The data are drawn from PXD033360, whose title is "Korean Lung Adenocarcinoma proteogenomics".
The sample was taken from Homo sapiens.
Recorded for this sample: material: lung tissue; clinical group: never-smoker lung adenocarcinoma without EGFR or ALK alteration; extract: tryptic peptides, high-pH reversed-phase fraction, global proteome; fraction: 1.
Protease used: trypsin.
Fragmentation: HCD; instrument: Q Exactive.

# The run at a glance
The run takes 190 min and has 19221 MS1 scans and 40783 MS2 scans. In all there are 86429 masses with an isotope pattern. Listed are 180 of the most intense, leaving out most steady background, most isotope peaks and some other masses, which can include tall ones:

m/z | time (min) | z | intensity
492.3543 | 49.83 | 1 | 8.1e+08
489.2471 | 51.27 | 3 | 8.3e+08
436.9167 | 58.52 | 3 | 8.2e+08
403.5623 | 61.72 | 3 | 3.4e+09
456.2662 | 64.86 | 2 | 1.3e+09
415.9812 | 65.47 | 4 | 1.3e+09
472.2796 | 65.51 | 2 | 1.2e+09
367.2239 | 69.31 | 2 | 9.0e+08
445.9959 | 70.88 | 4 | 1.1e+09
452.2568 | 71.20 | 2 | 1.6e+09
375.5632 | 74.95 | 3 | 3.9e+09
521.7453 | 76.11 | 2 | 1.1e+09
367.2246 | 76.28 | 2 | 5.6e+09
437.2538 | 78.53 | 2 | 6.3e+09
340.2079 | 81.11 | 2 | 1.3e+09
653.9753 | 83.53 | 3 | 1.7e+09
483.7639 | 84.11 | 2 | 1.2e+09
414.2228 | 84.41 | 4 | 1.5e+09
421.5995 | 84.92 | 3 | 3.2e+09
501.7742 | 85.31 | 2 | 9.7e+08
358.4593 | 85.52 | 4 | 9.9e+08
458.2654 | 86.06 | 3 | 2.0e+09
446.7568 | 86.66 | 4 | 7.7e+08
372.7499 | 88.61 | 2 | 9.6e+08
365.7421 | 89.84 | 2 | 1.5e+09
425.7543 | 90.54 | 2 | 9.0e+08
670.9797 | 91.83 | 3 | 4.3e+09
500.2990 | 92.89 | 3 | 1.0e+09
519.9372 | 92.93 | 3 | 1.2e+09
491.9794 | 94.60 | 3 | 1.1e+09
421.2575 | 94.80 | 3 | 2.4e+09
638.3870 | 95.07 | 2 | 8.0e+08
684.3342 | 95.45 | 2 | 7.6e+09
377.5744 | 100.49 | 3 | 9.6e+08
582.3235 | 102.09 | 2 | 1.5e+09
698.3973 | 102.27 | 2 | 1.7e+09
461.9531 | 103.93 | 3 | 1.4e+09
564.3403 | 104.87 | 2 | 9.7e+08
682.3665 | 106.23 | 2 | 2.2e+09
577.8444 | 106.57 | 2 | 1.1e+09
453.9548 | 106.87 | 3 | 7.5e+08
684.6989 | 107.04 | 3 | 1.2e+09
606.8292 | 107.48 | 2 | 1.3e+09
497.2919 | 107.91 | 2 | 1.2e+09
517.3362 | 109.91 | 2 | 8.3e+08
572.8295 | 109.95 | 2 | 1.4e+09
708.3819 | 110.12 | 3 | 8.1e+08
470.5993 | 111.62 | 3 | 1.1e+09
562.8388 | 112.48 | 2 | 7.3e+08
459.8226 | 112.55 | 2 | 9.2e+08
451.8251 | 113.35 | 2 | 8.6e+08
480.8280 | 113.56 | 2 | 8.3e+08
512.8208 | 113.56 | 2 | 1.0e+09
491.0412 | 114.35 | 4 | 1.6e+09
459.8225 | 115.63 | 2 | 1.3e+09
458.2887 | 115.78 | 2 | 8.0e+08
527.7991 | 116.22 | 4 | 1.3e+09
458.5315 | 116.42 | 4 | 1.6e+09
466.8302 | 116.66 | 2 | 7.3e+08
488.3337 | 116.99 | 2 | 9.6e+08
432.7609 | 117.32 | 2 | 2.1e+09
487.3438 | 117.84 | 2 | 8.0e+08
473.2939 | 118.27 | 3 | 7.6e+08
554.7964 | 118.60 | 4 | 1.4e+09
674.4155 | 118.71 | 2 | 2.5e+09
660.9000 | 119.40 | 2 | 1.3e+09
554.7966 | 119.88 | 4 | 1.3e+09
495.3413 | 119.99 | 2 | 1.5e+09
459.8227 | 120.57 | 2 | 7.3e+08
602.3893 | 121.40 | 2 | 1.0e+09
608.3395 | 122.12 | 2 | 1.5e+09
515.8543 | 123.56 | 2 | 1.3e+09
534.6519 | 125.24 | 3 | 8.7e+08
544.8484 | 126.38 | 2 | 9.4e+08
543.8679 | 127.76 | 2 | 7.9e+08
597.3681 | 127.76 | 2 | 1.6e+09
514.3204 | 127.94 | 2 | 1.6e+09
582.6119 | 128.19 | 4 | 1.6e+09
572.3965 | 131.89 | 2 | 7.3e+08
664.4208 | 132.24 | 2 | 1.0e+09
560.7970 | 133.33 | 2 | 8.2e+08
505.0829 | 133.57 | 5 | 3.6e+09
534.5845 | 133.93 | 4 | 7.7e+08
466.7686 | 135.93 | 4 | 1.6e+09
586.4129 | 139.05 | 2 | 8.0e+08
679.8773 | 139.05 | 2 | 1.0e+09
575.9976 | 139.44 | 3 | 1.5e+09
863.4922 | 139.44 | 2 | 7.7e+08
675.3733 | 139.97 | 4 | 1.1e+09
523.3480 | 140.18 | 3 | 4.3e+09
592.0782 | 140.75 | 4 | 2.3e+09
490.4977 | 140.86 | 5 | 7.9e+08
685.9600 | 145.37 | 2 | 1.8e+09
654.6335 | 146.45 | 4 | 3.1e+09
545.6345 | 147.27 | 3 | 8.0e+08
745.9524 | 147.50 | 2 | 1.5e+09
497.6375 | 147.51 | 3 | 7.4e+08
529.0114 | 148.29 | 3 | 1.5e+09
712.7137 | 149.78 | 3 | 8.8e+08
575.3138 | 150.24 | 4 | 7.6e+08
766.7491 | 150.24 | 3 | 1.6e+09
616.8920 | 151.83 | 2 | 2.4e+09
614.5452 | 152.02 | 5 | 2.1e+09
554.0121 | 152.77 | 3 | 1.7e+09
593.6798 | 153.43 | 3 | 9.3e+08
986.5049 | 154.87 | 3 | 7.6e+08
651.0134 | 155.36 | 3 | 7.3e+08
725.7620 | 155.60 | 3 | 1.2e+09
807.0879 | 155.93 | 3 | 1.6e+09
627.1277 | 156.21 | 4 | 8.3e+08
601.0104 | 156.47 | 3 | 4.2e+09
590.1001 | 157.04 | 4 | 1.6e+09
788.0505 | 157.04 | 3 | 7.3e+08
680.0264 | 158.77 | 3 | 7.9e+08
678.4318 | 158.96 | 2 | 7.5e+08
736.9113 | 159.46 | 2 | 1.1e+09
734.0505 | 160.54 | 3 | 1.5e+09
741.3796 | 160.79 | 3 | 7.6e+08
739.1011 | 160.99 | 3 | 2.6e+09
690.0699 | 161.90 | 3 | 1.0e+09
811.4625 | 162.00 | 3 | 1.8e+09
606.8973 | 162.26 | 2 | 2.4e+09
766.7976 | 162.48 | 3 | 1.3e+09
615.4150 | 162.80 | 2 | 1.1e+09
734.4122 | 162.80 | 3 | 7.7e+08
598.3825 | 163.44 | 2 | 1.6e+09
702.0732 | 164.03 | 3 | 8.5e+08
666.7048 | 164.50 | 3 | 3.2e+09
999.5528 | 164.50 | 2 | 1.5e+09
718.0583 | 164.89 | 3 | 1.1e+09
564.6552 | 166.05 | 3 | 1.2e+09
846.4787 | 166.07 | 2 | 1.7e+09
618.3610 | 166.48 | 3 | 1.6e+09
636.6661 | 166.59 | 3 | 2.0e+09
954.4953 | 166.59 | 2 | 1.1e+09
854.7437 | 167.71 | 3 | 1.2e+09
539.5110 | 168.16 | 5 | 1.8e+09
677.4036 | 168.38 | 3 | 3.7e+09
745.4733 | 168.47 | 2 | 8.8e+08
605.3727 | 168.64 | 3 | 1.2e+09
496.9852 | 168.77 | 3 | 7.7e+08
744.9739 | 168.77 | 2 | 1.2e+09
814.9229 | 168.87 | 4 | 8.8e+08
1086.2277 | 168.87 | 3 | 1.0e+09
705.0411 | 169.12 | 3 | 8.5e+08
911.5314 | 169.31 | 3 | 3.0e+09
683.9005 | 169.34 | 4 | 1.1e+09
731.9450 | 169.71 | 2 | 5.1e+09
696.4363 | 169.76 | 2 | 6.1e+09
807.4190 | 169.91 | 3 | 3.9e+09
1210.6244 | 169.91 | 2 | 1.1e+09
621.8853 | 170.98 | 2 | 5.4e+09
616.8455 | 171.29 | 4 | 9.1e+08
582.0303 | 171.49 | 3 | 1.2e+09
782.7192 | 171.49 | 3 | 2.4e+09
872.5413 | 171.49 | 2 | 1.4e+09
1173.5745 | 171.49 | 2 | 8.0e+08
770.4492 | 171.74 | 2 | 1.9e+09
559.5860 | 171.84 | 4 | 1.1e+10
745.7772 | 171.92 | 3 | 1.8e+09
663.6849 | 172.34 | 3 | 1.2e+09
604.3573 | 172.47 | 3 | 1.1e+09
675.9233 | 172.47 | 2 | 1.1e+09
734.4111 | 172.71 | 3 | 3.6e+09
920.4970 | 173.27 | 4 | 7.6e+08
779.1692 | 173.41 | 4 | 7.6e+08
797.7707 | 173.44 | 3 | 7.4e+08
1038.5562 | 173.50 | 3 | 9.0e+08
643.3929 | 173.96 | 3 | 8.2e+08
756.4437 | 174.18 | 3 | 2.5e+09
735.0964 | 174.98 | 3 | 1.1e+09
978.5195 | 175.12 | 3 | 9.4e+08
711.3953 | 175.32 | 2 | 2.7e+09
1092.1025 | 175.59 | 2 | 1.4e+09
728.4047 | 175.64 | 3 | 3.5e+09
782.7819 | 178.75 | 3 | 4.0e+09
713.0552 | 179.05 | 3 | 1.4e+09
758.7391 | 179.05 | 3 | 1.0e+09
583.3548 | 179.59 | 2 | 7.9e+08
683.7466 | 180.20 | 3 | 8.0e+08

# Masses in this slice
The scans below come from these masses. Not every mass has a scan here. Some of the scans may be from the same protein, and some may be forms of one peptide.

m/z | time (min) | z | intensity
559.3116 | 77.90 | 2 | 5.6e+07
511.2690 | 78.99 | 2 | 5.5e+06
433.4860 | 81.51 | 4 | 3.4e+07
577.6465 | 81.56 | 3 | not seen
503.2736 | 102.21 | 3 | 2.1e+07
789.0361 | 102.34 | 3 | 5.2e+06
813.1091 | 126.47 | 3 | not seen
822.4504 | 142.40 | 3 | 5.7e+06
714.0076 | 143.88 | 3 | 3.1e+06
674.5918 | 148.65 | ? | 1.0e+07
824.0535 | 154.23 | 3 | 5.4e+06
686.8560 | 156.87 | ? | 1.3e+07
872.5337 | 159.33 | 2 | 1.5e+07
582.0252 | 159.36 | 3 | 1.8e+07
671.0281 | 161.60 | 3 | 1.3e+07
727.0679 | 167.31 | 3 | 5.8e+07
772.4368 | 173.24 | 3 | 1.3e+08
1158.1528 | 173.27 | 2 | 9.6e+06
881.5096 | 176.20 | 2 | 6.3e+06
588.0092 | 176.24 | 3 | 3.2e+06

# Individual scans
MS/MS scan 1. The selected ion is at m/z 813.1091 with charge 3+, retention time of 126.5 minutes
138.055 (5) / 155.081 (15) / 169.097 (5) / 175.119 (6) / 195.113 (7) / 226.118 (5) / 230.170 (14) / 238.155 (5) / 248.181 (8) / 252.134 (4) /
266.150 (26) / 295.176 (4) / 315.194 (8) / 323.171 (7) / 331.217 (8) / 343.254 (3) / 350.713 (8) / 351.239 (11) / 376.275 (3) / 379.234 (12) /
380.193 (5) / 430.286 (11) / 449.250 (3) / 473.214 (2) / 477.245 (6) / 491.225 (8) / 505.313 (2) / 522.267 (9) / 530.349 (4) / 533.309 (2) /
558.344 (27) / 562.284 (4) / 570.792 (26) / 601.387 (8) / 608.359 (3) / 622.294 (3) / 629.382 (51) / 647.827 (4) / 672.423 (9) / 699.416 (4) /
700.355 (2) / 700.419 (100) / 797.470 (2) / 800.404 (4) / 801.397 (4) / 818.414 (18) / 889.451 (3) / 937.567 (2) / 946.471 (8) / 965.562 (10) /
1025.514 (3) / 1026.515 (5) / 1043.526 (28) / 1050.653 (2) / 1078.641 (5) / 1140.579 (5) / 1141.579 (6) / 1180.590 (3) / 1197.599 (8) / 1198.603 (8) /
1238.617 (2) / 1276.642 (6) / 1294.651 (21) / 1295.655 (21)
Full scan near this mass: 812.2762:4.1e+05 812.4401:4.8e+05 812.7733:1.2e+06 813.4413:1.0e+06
Peak annotations:
175.119  y1 +R
331.217  b1 +[+229.1629]-T
430.286  b2 +V
558.344  b3 +Q
629.382  b4 +A
700.419  b5 +A
797.470  b6 +P
965.562  b8 +PA
1078.641  b9 +L
530.349  a3
601.387  a4
672.423  a5
937.567  a8
1050.653  a9
226.118  internal-PGA
252.134  internal-GPP
266.150  internal-APP
323.171  internal-PPGA
379.234  internal-PPAL
230.170  cleaved tag
Assignment: [+229.1629]-TVQAAPPALP[+15.9949]GPPGAPVNMYSR isolated at M+1, 25% or [+229.1629]-TVQAAPPALPGPP[+15.9949]GAPVNMYSR isolated at M+1, 25% or [+229.1629]-TVQAAPPALPGPPGAPVNM[+15.9949]YSR isolated at M+1, 25%
The peaks do not settle the modification site.

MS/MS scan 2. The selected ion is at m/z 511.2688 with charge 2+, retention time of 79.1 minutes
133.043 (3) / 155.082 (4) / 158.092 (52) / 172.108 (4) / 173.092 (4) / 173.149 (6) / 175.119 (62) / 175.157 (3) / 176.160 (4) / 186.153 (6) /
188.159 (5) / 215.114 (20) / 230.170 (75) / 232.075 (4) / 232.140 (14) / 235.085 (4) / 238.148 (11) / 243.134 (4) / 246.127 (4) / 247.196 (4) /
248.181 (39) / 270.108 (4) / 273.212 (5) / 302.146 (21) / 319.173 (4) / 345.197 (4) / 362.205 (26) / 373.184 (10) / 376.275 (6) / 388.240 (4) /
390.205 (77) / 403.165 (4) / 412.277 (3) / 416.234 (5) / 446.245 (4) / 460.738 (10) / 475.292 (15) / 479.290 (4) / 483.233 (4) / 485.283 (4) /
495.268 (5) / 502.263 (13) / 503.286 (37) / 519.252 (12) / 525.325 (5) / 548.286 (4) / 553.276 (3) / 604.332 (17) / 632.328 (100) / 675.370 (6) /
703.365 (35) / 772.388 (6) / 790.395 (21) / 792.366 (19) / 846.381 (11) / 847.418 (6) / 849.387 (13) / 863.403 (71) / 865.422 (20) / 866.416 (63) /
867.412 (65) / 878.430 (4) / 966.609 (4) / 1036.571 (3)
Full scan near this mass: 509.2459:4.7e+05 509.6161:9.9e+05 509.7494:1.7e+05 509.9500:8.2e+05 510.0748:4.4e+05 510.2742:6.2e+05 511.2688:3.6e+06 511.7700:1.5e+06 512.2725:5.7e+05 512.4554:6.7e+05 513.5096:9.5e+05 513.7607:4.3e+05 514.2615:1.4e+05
Peak annotations:
175.119  y1 +R
232.140  y2 +G
319.173  y3 +S
519.252  y5 +EA
390.205  b1 +[+229.1629]-C[+57.0215]
503.286  b2 +I
632.328  b3 +E
703.365  b4 +A
790.395  b5 +S
847.418  b6 +G
158.092  y1-NH3
215.114  y2-NH3
302.146  y3-NH3
373.184  y4-NH3
772.388  b5-H2O
362.205  a1
475.292  a2
604.332  a3
675.370  a4
502.263  precursor-H2O++
243.134  internal-IE
133.043  imm C(cam)
230.170  cleaved tag
Assignment: [+229.1629]-C[+57.0215]IEASGR, 99%

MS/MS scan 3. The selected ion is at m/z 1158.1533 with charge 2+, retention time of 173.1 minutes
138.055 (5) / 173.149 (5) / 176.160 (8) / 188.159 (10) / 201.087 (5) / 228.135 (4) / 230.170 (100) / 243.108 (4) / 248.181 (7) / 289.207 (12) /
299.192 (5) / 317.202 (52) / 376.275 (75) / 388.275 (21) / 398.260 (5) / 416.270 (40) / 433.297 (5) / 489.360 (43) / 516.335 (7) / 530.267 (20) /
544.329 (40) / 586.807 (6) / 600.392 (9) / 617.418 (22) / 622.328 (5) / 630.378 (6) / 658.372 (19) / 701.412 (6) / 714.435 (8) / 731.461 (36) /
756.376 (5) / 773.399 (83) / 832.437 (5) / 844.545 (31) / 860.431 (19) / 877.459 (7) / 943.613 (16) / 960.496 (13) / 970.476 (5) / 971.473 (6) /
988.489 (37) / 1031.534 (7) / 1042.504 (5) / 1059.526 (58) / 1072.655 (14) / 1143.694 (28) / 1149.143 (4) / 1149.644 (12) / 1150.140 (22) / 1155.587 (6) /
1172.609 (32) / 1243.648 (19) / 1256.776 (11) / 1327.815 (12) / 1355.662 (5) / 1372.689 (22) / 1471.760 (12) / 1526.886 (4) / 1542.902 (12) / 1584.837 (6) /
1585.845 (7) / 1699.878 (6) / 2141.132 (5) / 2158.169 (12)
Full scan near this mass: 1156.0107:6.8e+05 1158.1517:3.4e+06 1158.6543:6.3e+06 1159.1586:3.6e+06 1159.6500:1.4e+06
Peak annotations:
376.275  y1 +K[+229.1629]
489.360  y2 +L
617.418  y3 +Q
731.461  y4 +N
844.545  y5 +L
943.613  y6 +V
1072.655  y7 +E
1143.694  y8 +A
1256.776  y9 +I
1327.815  y10 +A
1542.902  y12 +SQ
317.202  b1 +[+229.1629]-S
416.270  b2 +V
544.329  b3 +Q
658.372  b4 +N
773.399  b5 +D
860.431  b6 +S
988.489  b7 +Q
1059.526  b8 +A
1172.609  b9 +I
1243.648  b10 +A
1372.689  b11 +E
1471.760  b12 +V
1584.837  b13 +L
600.392  y3-NH3
714.435  y4-NH3
398.260  b2-H2O
756.376  b5-NH3
970.476  b7-H2O
1042.504  b8-NH3
1155.587  b9-NH3
1355.662  b11-NH3
289.207  a1
388.275  a2
516.335  a3
630.378  a4
832.437  a6
960.496  a7
1031.534  a8
1149.143  precursor-H2O++
1149.644  precursor-NH3++
201.087  internal-AE
228.135  internal-VQ
243.108  internal-QN
230.170  cleaved tag
971.473  b7-H2O M+1
1150.140  precursor-NH3++ M+1
1585.845  b13 M+1
Assignment: [+229.1629]-SVQNDSQAIAEVLNQLK[+229.1629], 99%

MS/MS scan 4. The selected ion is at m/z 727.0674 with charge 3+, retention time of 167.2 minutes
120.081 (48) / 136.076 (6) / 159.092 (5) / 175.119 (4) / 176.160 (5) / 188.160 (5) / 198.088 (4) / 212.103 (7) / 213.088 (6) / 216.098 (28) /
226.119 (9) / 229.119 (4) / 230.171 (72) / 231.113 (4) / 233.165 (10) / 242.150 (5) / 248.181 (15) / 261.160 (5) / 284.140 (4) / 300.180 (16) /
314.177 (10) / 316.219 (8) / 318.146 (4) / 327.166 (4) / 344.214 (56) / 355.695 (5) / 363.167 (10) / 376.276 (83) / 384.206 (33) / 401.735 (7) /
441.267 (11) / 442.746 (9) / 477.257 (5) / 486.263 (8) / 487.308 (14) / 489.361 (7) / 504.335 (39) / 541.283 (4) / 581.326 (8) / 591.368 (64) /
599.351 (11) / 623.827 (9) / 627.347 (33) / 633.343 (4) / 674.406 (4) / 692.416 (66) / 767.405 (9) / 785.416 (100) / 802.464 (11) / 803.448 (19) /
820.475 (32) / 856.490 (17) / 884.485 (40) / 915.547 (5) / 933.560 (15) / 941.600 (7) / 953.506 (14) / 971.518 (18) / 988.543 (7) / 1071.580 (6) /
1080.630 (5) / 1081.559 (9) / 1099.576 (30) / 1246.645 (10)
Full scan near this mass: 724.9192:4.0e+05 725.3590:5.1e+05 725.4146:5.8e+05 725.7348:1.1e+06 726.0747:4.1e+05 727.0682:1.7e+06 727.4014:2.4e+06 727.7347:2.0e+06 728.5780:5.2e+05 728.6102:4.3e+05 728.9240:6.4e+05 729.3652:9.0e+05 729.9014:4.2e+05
Peak annotations:
376.276  y1 +K[+229.1629]
504.335  y2 +Q
591.368  y3 +S
692.416  y4 +T
820.475  y5 +Q
933.560  y6 +L
1080.630  y7 +F
344.214  b1 +[+229.1629]-N
441.267  b2 +P
627.347  b3 +W
785.416  b5 +TG
884.485  b6 +V
971.518  b7 +S
1099.576  b8 +Q
1246.645  b9 +F
487.308  y2-NH3
674.406  y4-H2O
802.464  y5-H2O
803.448  y5-NH3
401.735  y5-H2O++
915.547  y6-H2O
767.405  b5-H2O
953.506  b7-H2O
1081.559  b8-H2O
316.219  a1
599.351  a3
856.490  a6
1071.580  a8
198.088  internal-SQ-H2O
216.098  internal-SQ
233.165  internal-FL-CO
242.150  internal-LQ
261.160  internal-FL
284.140  internal-PW
363.167  internal-SQF
120.081  imm F
159.092  imm W
230.171  cleaved tag
Assignment: [+229.1629]-NPWTGVSQFLQTSQK[+229.1629], 99%

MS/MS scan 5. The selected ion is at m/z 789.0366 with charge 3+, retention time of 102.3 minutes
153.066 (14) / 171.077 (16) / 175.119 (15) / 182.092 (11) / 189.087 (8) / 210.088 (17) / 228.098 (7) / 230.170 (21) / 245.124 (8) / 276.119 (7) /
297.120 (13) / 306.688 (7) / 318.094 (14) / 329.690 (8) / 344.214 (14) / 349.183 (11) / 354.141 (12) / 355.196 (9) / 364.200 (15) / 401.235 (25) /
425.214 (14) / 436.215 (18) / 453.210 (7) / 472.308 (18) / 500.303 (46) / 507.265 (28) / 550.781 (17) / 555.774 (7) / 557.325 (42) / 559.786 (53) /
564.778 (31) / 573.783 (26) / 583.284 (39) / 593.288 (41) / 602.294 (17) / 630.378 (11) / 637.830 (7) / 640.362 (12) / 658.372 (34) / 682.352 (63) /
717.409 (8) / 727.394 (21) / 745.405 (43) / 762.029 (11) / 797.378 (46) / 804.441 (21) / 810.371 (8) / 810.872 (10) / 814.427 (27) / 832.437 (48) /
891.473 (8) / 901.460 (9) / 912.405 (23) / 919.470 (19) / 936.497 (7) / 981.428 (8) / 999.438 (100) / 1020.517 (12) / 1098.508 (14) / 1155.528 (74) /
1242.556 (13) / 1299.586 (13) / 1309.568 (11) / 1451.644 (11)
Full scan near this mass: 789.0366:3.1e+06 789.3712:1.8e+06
Peak annotations:
175.119  y1 +R
349.183  y3 +SS
436.215  y4 +S
583.284  y5 +F
682.352  y6 +V
797.378  y7 +D
912.405  y8 +D
999.438  y9 +S
1098.508  y10 +V
1155.528  y11 +G
1242.556  y12 +S
1299.586  y13 +G
344.214  b1 +[+229.1629]-N
401.235  b2 +G
500.303  b3 +V
557.325  b4 +G
658.372  b5 +T
745.405  b6 +S
832.437  b7 +S
919.470  b8 +S
245.124  y2-NH3
981.428  y9-H2O
640.362  b5-H2O
727.394  b6-H2O
814.427  b7-H2O
901.460  b8-H2O
472.308  a3
630.378  a5
717.409  a6
804.441  a7
891.473  a8
171.077  internal-TS-H2O
189.087  internal-TS
276.119  internal-TSS
318.094  internal-SDD
230.170  cleaved tag
Assignment: [+229.1629]-NGVGTSSSM[+15.9949]GSGVSDDVFSSSR, 90%

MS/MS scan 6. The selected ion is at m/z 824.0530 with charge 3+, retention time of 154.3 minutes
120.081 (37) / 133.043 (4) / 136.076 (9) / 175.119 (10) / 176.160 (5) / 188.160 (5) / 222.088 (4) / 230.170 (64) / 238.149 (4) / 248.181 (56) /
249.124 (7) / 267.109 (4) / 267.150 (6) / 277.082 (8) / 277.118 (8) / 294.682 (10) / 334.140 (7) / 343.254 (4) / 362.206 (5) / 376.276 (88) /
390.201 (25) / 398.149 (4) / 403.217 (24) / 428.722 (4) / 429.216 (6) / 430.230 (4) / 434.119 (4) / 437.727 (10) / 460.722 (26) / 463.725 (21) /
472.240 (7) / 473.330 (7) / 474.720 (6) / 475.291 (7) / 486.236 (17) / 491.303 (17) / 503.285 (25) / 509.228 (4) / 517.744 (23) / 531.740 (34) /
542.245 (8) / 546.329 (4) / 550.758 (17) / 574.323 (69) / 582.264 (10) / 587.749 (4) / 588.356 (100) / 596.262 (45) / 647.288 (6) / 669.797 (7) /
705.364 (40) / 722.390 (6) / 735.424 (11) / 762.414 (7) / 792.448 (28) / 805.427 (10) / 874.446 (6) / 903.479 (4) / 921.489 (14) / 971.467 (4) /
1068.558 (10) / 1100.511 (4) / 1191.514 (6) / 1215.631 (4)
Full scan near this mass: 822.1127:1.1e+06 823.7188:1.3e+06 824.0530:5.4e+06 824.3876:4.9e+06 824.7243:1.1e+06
Peak annotations:
376.276  y1 +K[+229.1629]
491.303  y2 +D
588.356  y3 +P
294.682  y3++
735.424  y4 +F
792.448  y5 +G
921.489  y6 +E
1068.558  y7 +F
1215.631  y8 +F
390.201  b1 +[+229.1629]-C[+57.0215]
503.285  b2 +I
574.323  b3 +A
705.364  b4 +M
903.479  y6-H2O
1191.514  b8-CH4SO
362.206  a1
475.291  a2
546.329  a3
249.124  internal-EF-CO
277.118  internal-EF
334.140  internal-FEG
120.081  imm F
133.043  imm C(cam)
230.170  cleaved tag
Assignment: [+229.1629]-C[+57.0215]IAMM[+15.9949]C[+57.0215]NEFFEGFPDK[+229.1629], 90%

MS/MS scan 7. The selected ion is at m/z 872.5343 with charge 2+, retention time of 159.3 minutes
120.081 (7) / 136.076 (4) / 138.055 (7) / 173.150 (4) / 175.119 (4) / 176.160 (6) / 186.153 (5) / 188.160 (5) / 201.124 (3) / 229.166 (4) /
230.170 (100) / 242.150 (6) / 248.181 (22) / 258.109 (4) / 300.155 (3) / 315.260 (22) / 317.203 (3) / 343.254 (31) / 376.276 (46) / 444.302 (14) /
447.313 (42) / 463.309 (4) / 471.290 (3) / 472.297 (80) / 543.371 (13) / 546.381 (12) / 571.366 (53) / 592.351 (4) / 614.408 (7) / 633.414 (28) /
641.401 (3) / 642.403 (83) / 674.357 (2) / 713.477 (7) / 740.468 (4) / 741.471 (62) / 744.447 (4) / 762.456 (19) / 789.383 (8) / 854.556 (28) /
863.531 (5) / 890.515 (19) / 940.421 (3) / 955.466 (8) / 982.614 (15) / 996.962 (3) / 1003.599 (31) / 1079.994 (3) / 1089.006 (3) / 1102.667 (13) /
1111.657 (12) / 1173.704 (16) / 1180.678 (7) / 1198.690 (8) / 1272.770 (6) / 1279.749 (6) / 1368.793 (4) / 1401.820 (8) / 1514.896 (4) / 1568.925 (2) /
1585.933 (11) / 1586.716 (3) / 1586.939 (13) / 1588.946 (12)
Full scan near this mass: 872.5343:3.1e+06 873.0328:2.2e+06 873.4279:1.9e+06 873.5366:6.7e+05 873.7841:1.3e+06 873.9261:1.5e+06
Peak annotations:
376.276  y1 +K[+229.1629]
447.313  y2 +A
546.381  y3 +V
633.414  y4 +S
762.456  y5 +E
890.515  y6 +Q
1003.599  y7 +L
1102.667  y8 +V
1173.704  y9 +A
1272.770  y10 +V
1401.820  y11 +E
343.254  b1 +[+229.1629]-L
472.297  b2 +E
571.366  b3 +V
642.403  b4 +A
741.471  b5 +V
854.556  b6 +L
982.614  b7 +Q
1111.657  b8 +E
1198.690  b9 +S
1368.793  b11 +VA
744.447  y5-H2O
1180.678  b9-H2O
1279.749  b10-H2O
315.260  a1
444.302  a2
543.371  a3
614.408  a4
713.477  a5
863.531  precursor-H2O++
242.150  internal-LQ
258.109  internal-QE
300.155  internal-EVA
230.170  cleaved tag
Assignment: [+229.1629]-LEVAVLQESVAK[+229.1629], 99%

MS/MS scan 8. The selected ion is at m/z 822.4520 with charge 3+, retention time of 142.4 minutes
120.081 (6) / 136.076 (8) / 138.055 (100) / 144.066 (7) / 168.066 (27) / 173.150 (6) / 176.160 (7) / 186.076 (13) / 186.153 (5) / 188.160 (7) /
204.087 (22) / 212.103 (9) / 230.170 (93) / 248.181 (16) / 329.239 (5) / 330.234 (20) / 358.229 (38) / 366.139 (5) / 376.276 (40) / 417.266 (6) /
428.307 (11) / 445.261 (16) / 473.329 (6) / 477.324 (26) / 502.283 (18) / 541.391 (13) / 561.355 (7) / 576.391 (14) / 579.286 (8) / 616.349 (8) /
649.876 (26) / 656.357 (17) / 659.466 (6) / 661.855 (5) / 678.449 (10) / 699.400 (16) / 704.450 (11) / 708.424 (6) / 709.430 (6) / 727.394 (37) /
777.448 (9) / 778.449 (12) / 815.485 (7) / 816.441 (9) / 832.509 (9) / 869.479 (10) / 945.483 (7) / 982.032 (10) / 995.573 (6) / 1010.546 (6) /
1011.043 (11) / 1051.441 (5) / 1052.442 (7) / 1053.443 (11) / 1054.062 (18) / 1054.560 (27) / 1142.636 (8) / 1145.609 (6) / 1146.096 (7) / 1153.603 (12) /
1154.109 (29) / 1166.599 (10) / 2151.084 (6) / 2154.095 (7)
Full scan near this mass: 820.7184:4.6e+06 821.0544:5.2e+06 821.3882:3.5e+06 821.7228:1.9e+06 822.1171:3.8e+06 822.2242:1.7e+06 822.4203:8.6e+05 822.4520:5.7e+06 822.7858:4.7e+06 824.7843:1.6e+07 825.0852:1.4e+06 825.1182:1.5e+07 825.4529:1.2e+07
Peak annotations:
376.276  y1 +K[+229.1629]
477.324  y2 +T
576.391  y3 +V
704.450  y4 +Q
832.509  y5 +Q
995.573  y6 +Y
1142.636  y7 +F
649.876  y8++ +R
869.479  y12++
982.032  y15++ +PGA
1010.546  y16++ +G
1054.062  y17++ +S
358.229  b1 +[+229.1629]-Q
445.261  b2 +S
502.283  b3 +G
656.357  b5 +PG
727.394  b6 +A
1166.599  b10
661.855  b11++ +R
815.485  y5-NH3
330.234  a1
417.266  a2
699.400  a6
816.441  precursor-NH3+++
212.103  internal-GPG
120.081  imm F
136.076  imm Y
230.170  cleaved tag
1011.043  y16++ M+1
1054.560  y17++ M+1
Assignment: [+229.1629]-QSGPGAPNLDRFYQQVTK[+229.1629] isolated at M+1, 99%

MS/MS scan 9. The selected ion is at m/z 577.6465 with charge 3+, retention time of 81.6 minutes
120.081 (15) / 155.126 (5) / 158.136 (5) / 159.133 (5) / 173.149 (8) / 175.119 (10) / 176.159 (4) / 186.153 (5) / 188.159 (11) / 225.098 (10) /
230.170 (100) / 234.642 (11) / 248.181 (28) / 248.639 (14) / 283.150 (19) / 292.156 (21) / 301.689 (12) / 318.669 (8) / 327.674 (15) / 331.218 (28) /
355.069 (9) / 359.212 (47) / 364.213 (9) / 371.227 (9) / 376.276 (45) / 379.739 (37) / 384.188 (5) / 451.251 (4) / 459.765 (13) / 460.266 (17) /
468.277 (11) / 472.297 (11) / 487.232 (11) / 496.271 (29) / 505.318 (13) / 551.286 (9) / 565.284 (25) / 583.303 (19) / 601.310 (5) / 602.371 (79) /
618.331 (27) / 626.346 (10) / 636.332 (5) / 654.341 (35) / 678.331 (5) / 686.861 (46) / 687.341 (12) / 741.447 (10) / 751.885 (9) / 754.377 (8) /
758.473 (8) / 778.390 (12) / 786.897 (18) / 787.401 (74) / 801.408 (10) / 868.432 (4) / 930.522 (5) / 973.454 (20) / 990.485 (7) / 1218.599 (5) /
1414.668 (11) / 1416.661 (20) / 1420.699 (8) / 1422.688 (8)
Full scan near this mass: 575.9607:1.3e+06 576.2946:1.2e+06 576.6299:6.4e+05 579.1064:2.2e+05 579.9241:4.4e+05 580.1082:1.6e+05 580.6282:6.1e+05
Peak annotations:
376.276  y1 +K[+229.1629]
505.318  y2 +E
602.371  y3 +P
301.689  y3++
758.473  y4 +R
379.739  y4++
930.522  y6 +GD
618.331  y9++ +SAF
686.861  y10++ +H
359.212  b1 +[+229.1629]-E
496.271  b2 +H
248.639  b2++
583.303  b3 +S
292.156  b3++
654.341  b4 +A
327.674  b4++
801.408  b5 +F
973.454  b7 +GD
487.232  b7++
565.284  b8++ +R
678.331  b10++ +PE
741.447  y4-NH3
371.227  y4-NH3++
283.150  b3-H2O++
636.332  b4-H2O
318.669  b4-H2O++
331.218  a1
468.277  a2
626.346  a4
225.098  internal-HS
120.081  imm F
230.170  cleaved tag
Assignment: [+229.1629]-EHSAFGDRPEK[+229.1629], 99%

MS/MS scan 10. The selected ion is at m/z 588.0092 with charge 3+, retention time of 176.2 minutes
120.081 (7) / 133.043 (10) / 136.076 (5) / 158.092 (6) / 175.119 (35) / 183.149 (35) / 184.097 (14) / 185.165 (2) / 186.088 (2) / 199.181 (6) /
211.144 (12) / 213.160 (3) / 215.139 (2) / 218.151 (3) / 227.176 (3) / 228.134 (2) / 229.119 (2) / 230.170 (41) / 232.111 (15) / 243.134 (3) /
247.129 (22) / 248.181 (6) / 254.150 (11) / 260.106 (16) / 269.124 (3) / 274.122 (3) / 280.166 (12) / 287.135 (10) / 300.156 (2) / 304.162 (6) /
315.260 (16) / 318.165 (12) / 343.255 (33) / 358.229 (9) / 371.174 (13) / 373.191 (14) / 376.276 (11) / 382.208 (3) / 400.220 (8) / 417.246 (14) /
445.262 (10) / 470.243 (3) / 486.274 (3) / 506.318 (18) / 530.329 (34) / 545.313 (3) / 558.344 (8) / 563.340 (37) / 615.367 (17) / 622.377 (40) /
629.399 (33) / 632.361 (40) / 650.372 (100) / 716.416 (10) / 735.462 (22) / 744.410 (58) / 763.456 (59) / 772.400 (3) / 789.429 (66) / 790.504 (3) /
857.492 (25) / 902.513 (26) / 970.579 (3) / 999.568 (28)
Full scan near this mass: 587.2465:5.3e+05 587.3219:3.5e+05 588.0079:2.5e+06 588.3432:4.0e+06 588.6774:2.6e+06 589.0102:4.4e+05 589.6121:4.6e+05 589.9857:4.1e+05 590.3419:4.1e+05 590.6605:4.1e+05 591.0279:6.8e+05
Peak annotations:
175.119  y1 +R
304.162  y2 +E
417.246  y3 +L
530.329  y4 +L
629.399  y5 +V
789.429  y6 +C[+57.0215]
902.513  y7 +L
999.568  y8 +P
343.255  b1 +[+229.1629]-L
506.318  b2 +Y
563.340  b3 +G
650.372  b4 +S
763.456  b5 +L
158.092  y1-NH3
287.135  y2-NH3
400.220  y3-NH3
772.400  y6-NH3
632.361  b4-H2O
315.260  a1
622.377  a4
735.462  a5
183.149  internal-LP-CO
185.165  internal-VL-CO
199.181  internal-LL-CO
211.144  internal-LP
213.160  internal-VL
215.139  internal-LE-CO
227.176  internal-LL
232.111  internal-C[+57.0215]V-CO
243.134  internal-LE
260.106  internal-C[+57.0215]V
274.122  internal-LC[+57.0215]
371.174  internal-PLC[+57.0215]
373.191  internal-LC[+57.0215]V
470.243  internal-PLC[+57.0215]V
486.274  internal-LC[+57.0215]VL
133.043  imm C(cam)
136.076  imm Y
230.170  cleaved tag
Assignment: [+229.1629]-LYGSLPLC[+57.0215]VLLER, 99%

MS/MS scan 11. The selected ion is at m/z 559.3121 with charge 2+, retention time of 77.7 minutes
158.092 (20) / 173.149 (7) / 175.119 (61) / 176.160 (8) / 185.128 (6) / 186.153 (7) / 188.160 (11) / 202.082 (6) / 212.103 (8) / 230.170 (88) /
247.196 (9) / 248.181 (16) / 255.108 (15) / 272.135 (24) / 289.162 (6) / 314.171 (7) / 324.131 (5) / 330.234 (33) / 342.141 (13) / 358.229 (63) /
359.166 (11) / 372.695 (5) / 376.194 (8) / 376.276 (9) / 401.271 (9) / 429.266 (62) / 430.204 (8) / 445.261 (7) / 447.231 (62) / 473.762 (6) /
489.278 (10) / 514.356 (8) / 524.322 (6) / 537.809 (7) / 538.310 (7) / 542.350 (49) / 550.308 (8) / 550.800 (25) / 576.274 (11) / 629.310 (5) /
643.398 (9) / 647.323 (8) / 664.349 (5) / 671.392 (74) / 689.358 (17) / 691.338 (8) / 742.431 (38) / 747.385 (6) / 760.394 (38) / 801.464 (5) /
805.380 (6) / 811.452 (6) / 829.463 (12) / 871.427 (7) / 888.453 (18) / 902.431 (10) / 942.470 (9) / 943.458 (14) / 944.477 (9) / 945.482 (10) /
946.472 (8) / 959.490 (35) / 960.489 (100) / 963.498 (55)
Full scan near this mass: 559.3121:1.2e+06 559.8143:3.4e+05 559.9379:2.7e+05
Peak annotations:
175.119  y1 +R
289.162  y2 +N
376.194  y3 +S
447.231  y4 +A
576.274  y5 +E
689.358  y6 +L
760.394  y7 +A
358.229  b1 +[+229.1629]-Q
429.266  b2 +A
542.350  b3 +L
671.392  b4 +E
742.431  b5 +A
829.463  b6 +S
158.092  y1-NH3
272.135  y2-NH3
359.166  y3-NH3
430.204  y4-NH3
811.452  b6-H2O
330.234  a1
401.271  a2
514.356  a3
643.398  a4
801.464  a6
550.308  precursor-H2O++
550.800  precursor-NH3++
185.128  internal-AL
202.082  internal-SN
314.171  internal-ALE
230.170  cleaved tag
Assignment: [+229.1629]-QALEASNR, 99%

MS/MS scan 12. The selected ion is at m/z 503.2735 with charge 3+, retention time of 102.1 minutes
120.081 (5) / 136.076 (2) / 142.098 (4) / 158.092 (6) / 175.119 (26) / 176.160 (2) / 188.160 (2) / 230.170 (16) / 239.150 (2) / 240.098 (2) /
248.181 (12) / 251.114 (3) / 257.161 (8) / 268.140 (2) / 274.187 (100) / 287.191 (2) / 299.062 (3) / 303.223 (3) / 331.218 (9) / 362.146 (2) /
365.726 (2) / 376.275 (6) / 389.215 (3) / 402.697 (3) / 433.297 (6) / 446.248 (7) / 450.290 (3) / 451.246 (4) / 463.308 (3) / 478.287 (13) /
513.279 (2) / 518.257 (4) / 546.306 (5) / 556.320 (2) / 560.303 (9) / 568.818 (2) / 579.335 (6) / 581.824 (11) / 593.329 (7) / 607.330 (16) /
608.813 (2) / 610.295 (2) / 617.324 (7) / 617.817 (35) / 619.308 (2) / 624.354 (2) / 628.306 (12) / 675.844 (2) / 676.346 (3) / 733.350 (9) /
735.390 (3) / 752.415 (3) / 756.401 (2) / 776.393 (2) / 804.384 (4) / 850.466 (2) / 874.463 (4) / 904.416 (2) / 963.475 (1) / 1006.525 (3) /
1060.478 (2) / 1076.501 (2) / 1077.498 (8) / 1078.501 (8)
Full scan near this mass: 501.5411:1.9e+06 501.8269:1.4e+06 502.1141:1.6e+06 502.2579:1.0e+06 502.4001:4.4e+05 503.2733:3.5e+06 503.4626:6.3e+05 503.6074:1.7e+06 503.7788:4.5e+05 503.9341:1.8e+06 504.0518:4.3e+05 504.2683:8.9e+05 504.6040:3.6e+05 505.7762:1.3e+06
Peak annotations:
175.119  y1 +R
274.187  y2 +V
389.215  y3 +D
518.257  y4 +E
617.324  y5 +V
451.246  y7++ +QR
331.218  b1 +[+229.1629]-T
478.287  b2 +F
607.330  b3 +E
735.390  b4 +Q
446.248  b5++ +R
560.303  b7++ +VE
617.817  b8++ +D
158.092  y1-NH3
257.161  y2-NH3
756.401  y6-NH3
874.463  b5-NH3
608.813  b8-H2O++
303.223  a1
450.290  a2
579.335  a3
513.279  internal-EQRV
120.081  imm F
230.170  cleaved tag
Assignment: [+229.1629]-TFEQRVEDVR, 99%

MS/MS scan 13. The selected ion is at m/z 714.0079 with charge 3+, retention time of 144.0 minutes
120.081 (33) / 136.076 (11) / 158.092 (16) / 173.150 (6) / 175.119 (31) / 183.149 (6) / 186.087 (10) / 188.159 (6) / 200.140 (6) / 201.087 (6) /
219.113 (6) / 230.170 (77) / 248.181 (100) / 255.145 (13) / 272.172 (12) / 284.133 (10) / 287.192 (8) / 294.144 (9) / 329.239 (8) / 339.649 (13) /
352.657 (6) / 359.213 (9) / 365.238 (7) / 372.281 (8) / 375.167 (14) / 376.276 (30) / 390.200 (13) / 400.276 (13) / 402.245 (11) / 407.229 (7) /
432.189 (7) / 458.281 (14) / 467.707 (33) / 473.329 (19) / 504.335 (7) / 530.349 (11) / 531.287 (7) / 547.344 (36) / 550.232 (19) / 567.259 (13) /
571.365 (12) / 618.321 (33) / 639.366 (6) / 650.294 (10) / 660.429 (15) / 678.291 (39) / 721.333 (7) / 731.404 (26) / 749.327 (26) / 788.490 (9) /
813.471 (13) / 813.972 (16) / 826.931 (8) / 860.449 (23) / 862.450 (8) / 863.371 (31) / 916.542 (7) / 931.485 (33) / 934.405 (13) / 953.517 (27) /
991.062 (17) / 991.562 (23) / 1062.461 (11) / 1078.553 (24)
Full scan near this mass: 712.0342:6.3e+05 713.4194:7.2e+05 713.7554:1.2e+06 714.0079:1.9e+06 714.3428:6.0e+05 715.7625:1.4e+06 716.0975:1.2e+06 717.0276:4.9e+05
Peak annotations:
175.119  y1 +R
402.245  y3 +NL
531.287  y4 +E
618.321  y5 +S
731.404  y6 +I
860.449  y7 +E
931.485  y8 +A
1078.553  y9 +F
390.200  b1 +[+229.1629]-C[+57.0215]
550.232  b2 +C[+57.0215]
678.291  b3 +Q
749.327  b4 +A
863.371  b5 +N
934.405  b6 +A
1062.461  b7 +Q
158.092  y1-NH3
650.294  a3
721.333  a4
120.081  imm F
230.170  cleaved tag
Assignment: [+229.1629]-C[+57.0215]C[+57.0215]QANAQFAEISENLR, 99%

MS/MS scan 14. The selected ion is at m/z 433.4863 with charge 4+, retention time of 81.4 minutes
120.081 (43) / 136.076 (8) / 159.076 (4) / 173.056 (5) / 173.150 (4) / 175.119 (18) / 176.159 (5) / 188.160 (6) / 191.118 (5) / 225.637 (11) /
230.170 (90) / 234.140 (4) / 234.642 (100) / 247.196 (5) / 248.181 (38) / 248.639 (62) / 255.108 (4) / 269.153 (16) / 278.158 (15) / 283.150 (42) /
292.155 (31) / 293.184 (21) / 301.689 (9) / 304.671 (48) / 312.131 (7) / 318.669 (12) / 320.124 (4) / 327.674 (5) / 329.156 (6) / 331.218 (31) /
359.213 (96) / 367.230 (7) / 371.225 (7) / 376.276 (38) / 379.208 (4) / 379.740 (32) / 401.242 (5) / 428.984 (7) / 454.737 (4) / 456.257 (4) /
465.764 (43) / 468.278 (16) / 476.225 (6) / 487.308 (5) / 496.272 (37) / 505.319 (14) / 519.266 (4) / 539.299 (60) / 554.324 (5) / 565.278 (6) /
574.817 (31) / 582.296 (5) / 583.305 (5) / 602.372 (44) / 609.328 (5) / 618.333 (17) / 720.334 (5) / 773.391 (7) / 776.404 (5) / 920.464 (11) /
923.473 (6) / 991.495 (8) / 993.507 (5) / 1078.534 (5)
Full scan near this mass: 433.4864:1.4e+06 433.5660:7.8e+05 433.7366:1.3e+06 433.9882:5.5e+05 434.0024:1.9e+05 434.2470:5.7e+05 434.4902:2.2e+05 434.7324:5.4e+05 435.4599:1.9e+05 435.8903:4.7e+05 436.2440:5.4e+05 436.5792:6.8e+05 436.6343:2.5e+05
Same neutral mass as scan 9, in a different charge state and at about the same time. The peaks in common include that scan's b4++, b8++, y1, y2, y3, y3++, y4++ and y9++.
Peak annotations:
376.276  y1 +K[+229.1629]
505.319  y2 +E
602.372  y3 +P
301.689  y3++
379.740  y4++ +R
465.764  y6++ +GD
539.299  y7++ +F
574.817  y8++ +A
618.333  y9++ +S
359.213  b1 +[+229.1629]-E
496.272  b2 +H
248.639  b2++
583.305  b3 +S
292.155  b3++
327.674  b4++ +A
565.278  b8++
487.308  y2-H2O
371.225  y4-NH3++
609.328  y9-H2O++
283.150  b3-H2O++
318.669  b4-H2O++
331.218  a1
468.278  a2
428.984  precursor-H2O++++
159.076  internal-SA
173.056  internal-GD
320.124  internal-FGD
329.156  internal-GDR
476.225  internal-FGDR
120.081  imm F
230.170  cleaved tag
Assignment: [+229.1629]-EHSAFGDRPEK[+229.1629], 99%

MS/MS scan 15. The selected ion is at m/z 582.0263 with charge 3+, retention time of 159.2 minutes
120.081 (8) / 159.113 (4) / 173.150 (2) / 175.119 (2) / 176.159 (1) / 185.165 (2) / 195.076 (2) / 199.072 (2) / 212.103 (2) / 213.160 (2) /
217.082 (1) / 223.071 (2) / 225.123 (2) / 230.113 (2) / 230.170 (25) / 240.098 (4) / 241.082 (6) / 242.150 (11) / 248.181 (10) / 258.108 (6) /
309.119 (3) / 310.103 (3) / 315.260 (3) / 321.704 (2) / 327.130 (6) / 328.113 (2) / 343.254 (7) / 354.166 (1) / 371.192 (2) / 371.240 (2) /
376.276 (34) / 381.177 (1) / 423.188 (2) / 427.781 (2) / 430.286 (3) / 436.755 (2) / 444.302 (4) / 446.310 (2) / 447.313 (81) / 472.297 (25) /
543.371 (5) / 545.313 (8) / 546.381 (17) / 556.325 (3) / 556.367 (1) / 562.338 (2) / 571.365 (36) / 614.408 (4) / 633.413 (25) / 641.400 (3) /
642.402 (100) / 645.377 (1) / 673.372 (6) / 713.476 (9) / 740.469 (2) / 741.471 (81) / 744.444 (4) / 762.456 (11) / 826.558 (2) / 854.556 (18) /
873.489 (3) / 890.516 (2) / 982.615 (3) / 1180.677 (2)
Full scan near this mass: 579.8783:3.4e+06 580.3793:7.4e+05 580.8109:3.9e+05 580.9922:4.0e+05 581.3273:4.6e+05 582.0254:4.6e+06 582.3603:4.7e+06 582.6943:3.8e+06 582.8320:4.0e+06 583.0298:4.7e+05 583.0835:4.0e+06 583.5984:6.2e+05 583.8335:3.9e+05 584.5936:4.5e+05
The same neutral mass as scan 7, in a different charge state and at about the same time. The peaks in common include scan 7's b6, b7, y1, y2, y3, y4, y5 and y6.
Peak annotations:
376.276  y1 +K[+229.1629]
447.313  y2 +A
546.381  y3 +V
633.413  y4 +S
762.456  y5 +E
890.516  y6 +Q
343.254  b1 +[+229.1629]-L
472.297  b2 +E
571.365  b3 +V
642.402  b4 +A
741.471  b5 +V
854.556  b6 +L
982.615  b7 +Q
430.286  y2-NH3
744.444  y5-H2O
873.489  y6-NH3
436.755  y6-H2O++
1180.677  b9-H2O
315.260  a1
444.302  a2
543.371  a3
614.408  a4
713.476  a5
826.558  a6
185.165  internal-VL-CO
199.072  internal-ES-H2O
213.160  internal-VL
217.082  internal-ES
230.113  internal-QE-CO
240.098  internal-QE-H2O
242.150  internal-LQ
258.108  internal-QE
371.192  internal-LQE
230.170  cleaved tag
Assignment: [+229.1629]-LEVAVLQESVAK[+229.1629], 99%

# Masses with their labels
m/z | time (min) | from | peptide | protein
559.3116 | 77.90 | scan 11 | [+229.1629]-QALEASNR | DSP
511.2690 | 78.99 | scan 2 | [+229.1629]-C[+57.0215]IEASGR | PRODH
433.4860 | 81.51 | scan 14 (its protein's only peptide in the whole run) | [+229.1629]-EHSAFGDRPEK[+229.1629] | SEC16A (rests on one peptide)
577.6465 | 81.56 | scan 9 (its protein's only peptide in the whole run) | [+229.1629]-EHSAFGDRPEK[+229.1629] | SEC16A (rests on one peptide)
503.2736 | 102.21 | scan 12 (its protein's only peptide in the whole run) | [+229.1629]-TFEQRVEDVR | MAP1LC3B2 (or a close relative) (rests on one peptide)
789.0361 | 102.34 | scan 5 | [+229.1629]-NGVGTSSSM[+15.9949]GSGVSDDVFSSSR | DSP
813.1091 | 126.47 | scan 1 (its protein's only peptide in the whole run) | [+229.1629]-TVQAAPPALP[+15.9949]GPPGAPVNMYSR isolated at M+1 (only a guess) | SEC16A, if the peptide is right (rests on one peptide)
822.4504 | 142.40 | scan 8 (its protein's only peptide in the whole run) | [+229.1629]-QSGPGAPNLDRFYQQVTK[+229.1629] isolated at M+1 | SEC16A (rests on one peptide)
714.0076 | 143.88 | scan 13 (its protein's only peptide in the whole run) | [+229.1629]-C[+57.0215]C[+57.0215]QANAQFAEISENLR | BCR (rests on one peptide)
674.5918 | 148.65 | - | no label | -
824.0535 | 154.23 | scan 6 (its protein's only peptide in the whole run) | [+229.1629]-C[+57.0215]IAMM[+15.9949]C[+57.0215]NEFFEGFPDK[+229.1629] | S100A4 (rests on one peptide)
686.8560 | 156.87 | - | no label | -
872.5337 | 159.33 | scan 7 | [+229.1629]-LEVAVLQESVAK[+229.1629] | PRODH
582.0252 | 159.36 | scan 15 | [+229.1629]-LEVAVLQESVAK[+229.1629] | PRODH
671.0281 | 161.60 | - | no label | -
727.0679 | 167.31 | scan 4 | [+229.1629]-NPWTGVSQFLQTSQK[+229.1629] | PCYT2
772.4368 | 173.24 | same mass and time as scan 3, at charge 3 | [+229.1629]-SVQNDSQAIAEVLNQLK[+229.1629] | DSP
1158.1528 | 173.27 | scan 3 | [+229.1629]-SVQNDSQAIAEVLNQLK[+229.1629] | DSP
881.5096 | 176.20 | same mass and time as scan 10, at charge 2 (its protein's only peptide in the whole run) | [+229.1629]-LYGSLPLC[+57.0215]VLLER | RCE1 (rests on one peptide)
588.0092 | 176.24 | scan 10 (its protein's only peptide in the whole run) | [+229.1629]-LYGSLPLC[+57.0215]VLLER | RCE1 (rests on one peptide)

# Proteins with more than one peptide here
- Scans 2, 7 and 15: 2 peptides of Proline dehydrogenase 1, mitochondrial (PRODH, O43272). These scans cover residues 218-224 and 277-288 of its 600 residues.
- Scans 3, 5 and 11: 3 peptides of Desmoplakin (DSP, P15924). These scans cover residues 711-727, 1790-1797 and 2565-2586 of its 2871 residues.
- Scans 8, 9 and 14: 2 peptides of Protein transport protein Sec16A (SEC16A, O15027). These scans cover residues 1029-1046 and 1303-1313 of its 2357 residues. Scan 1 may belong here too.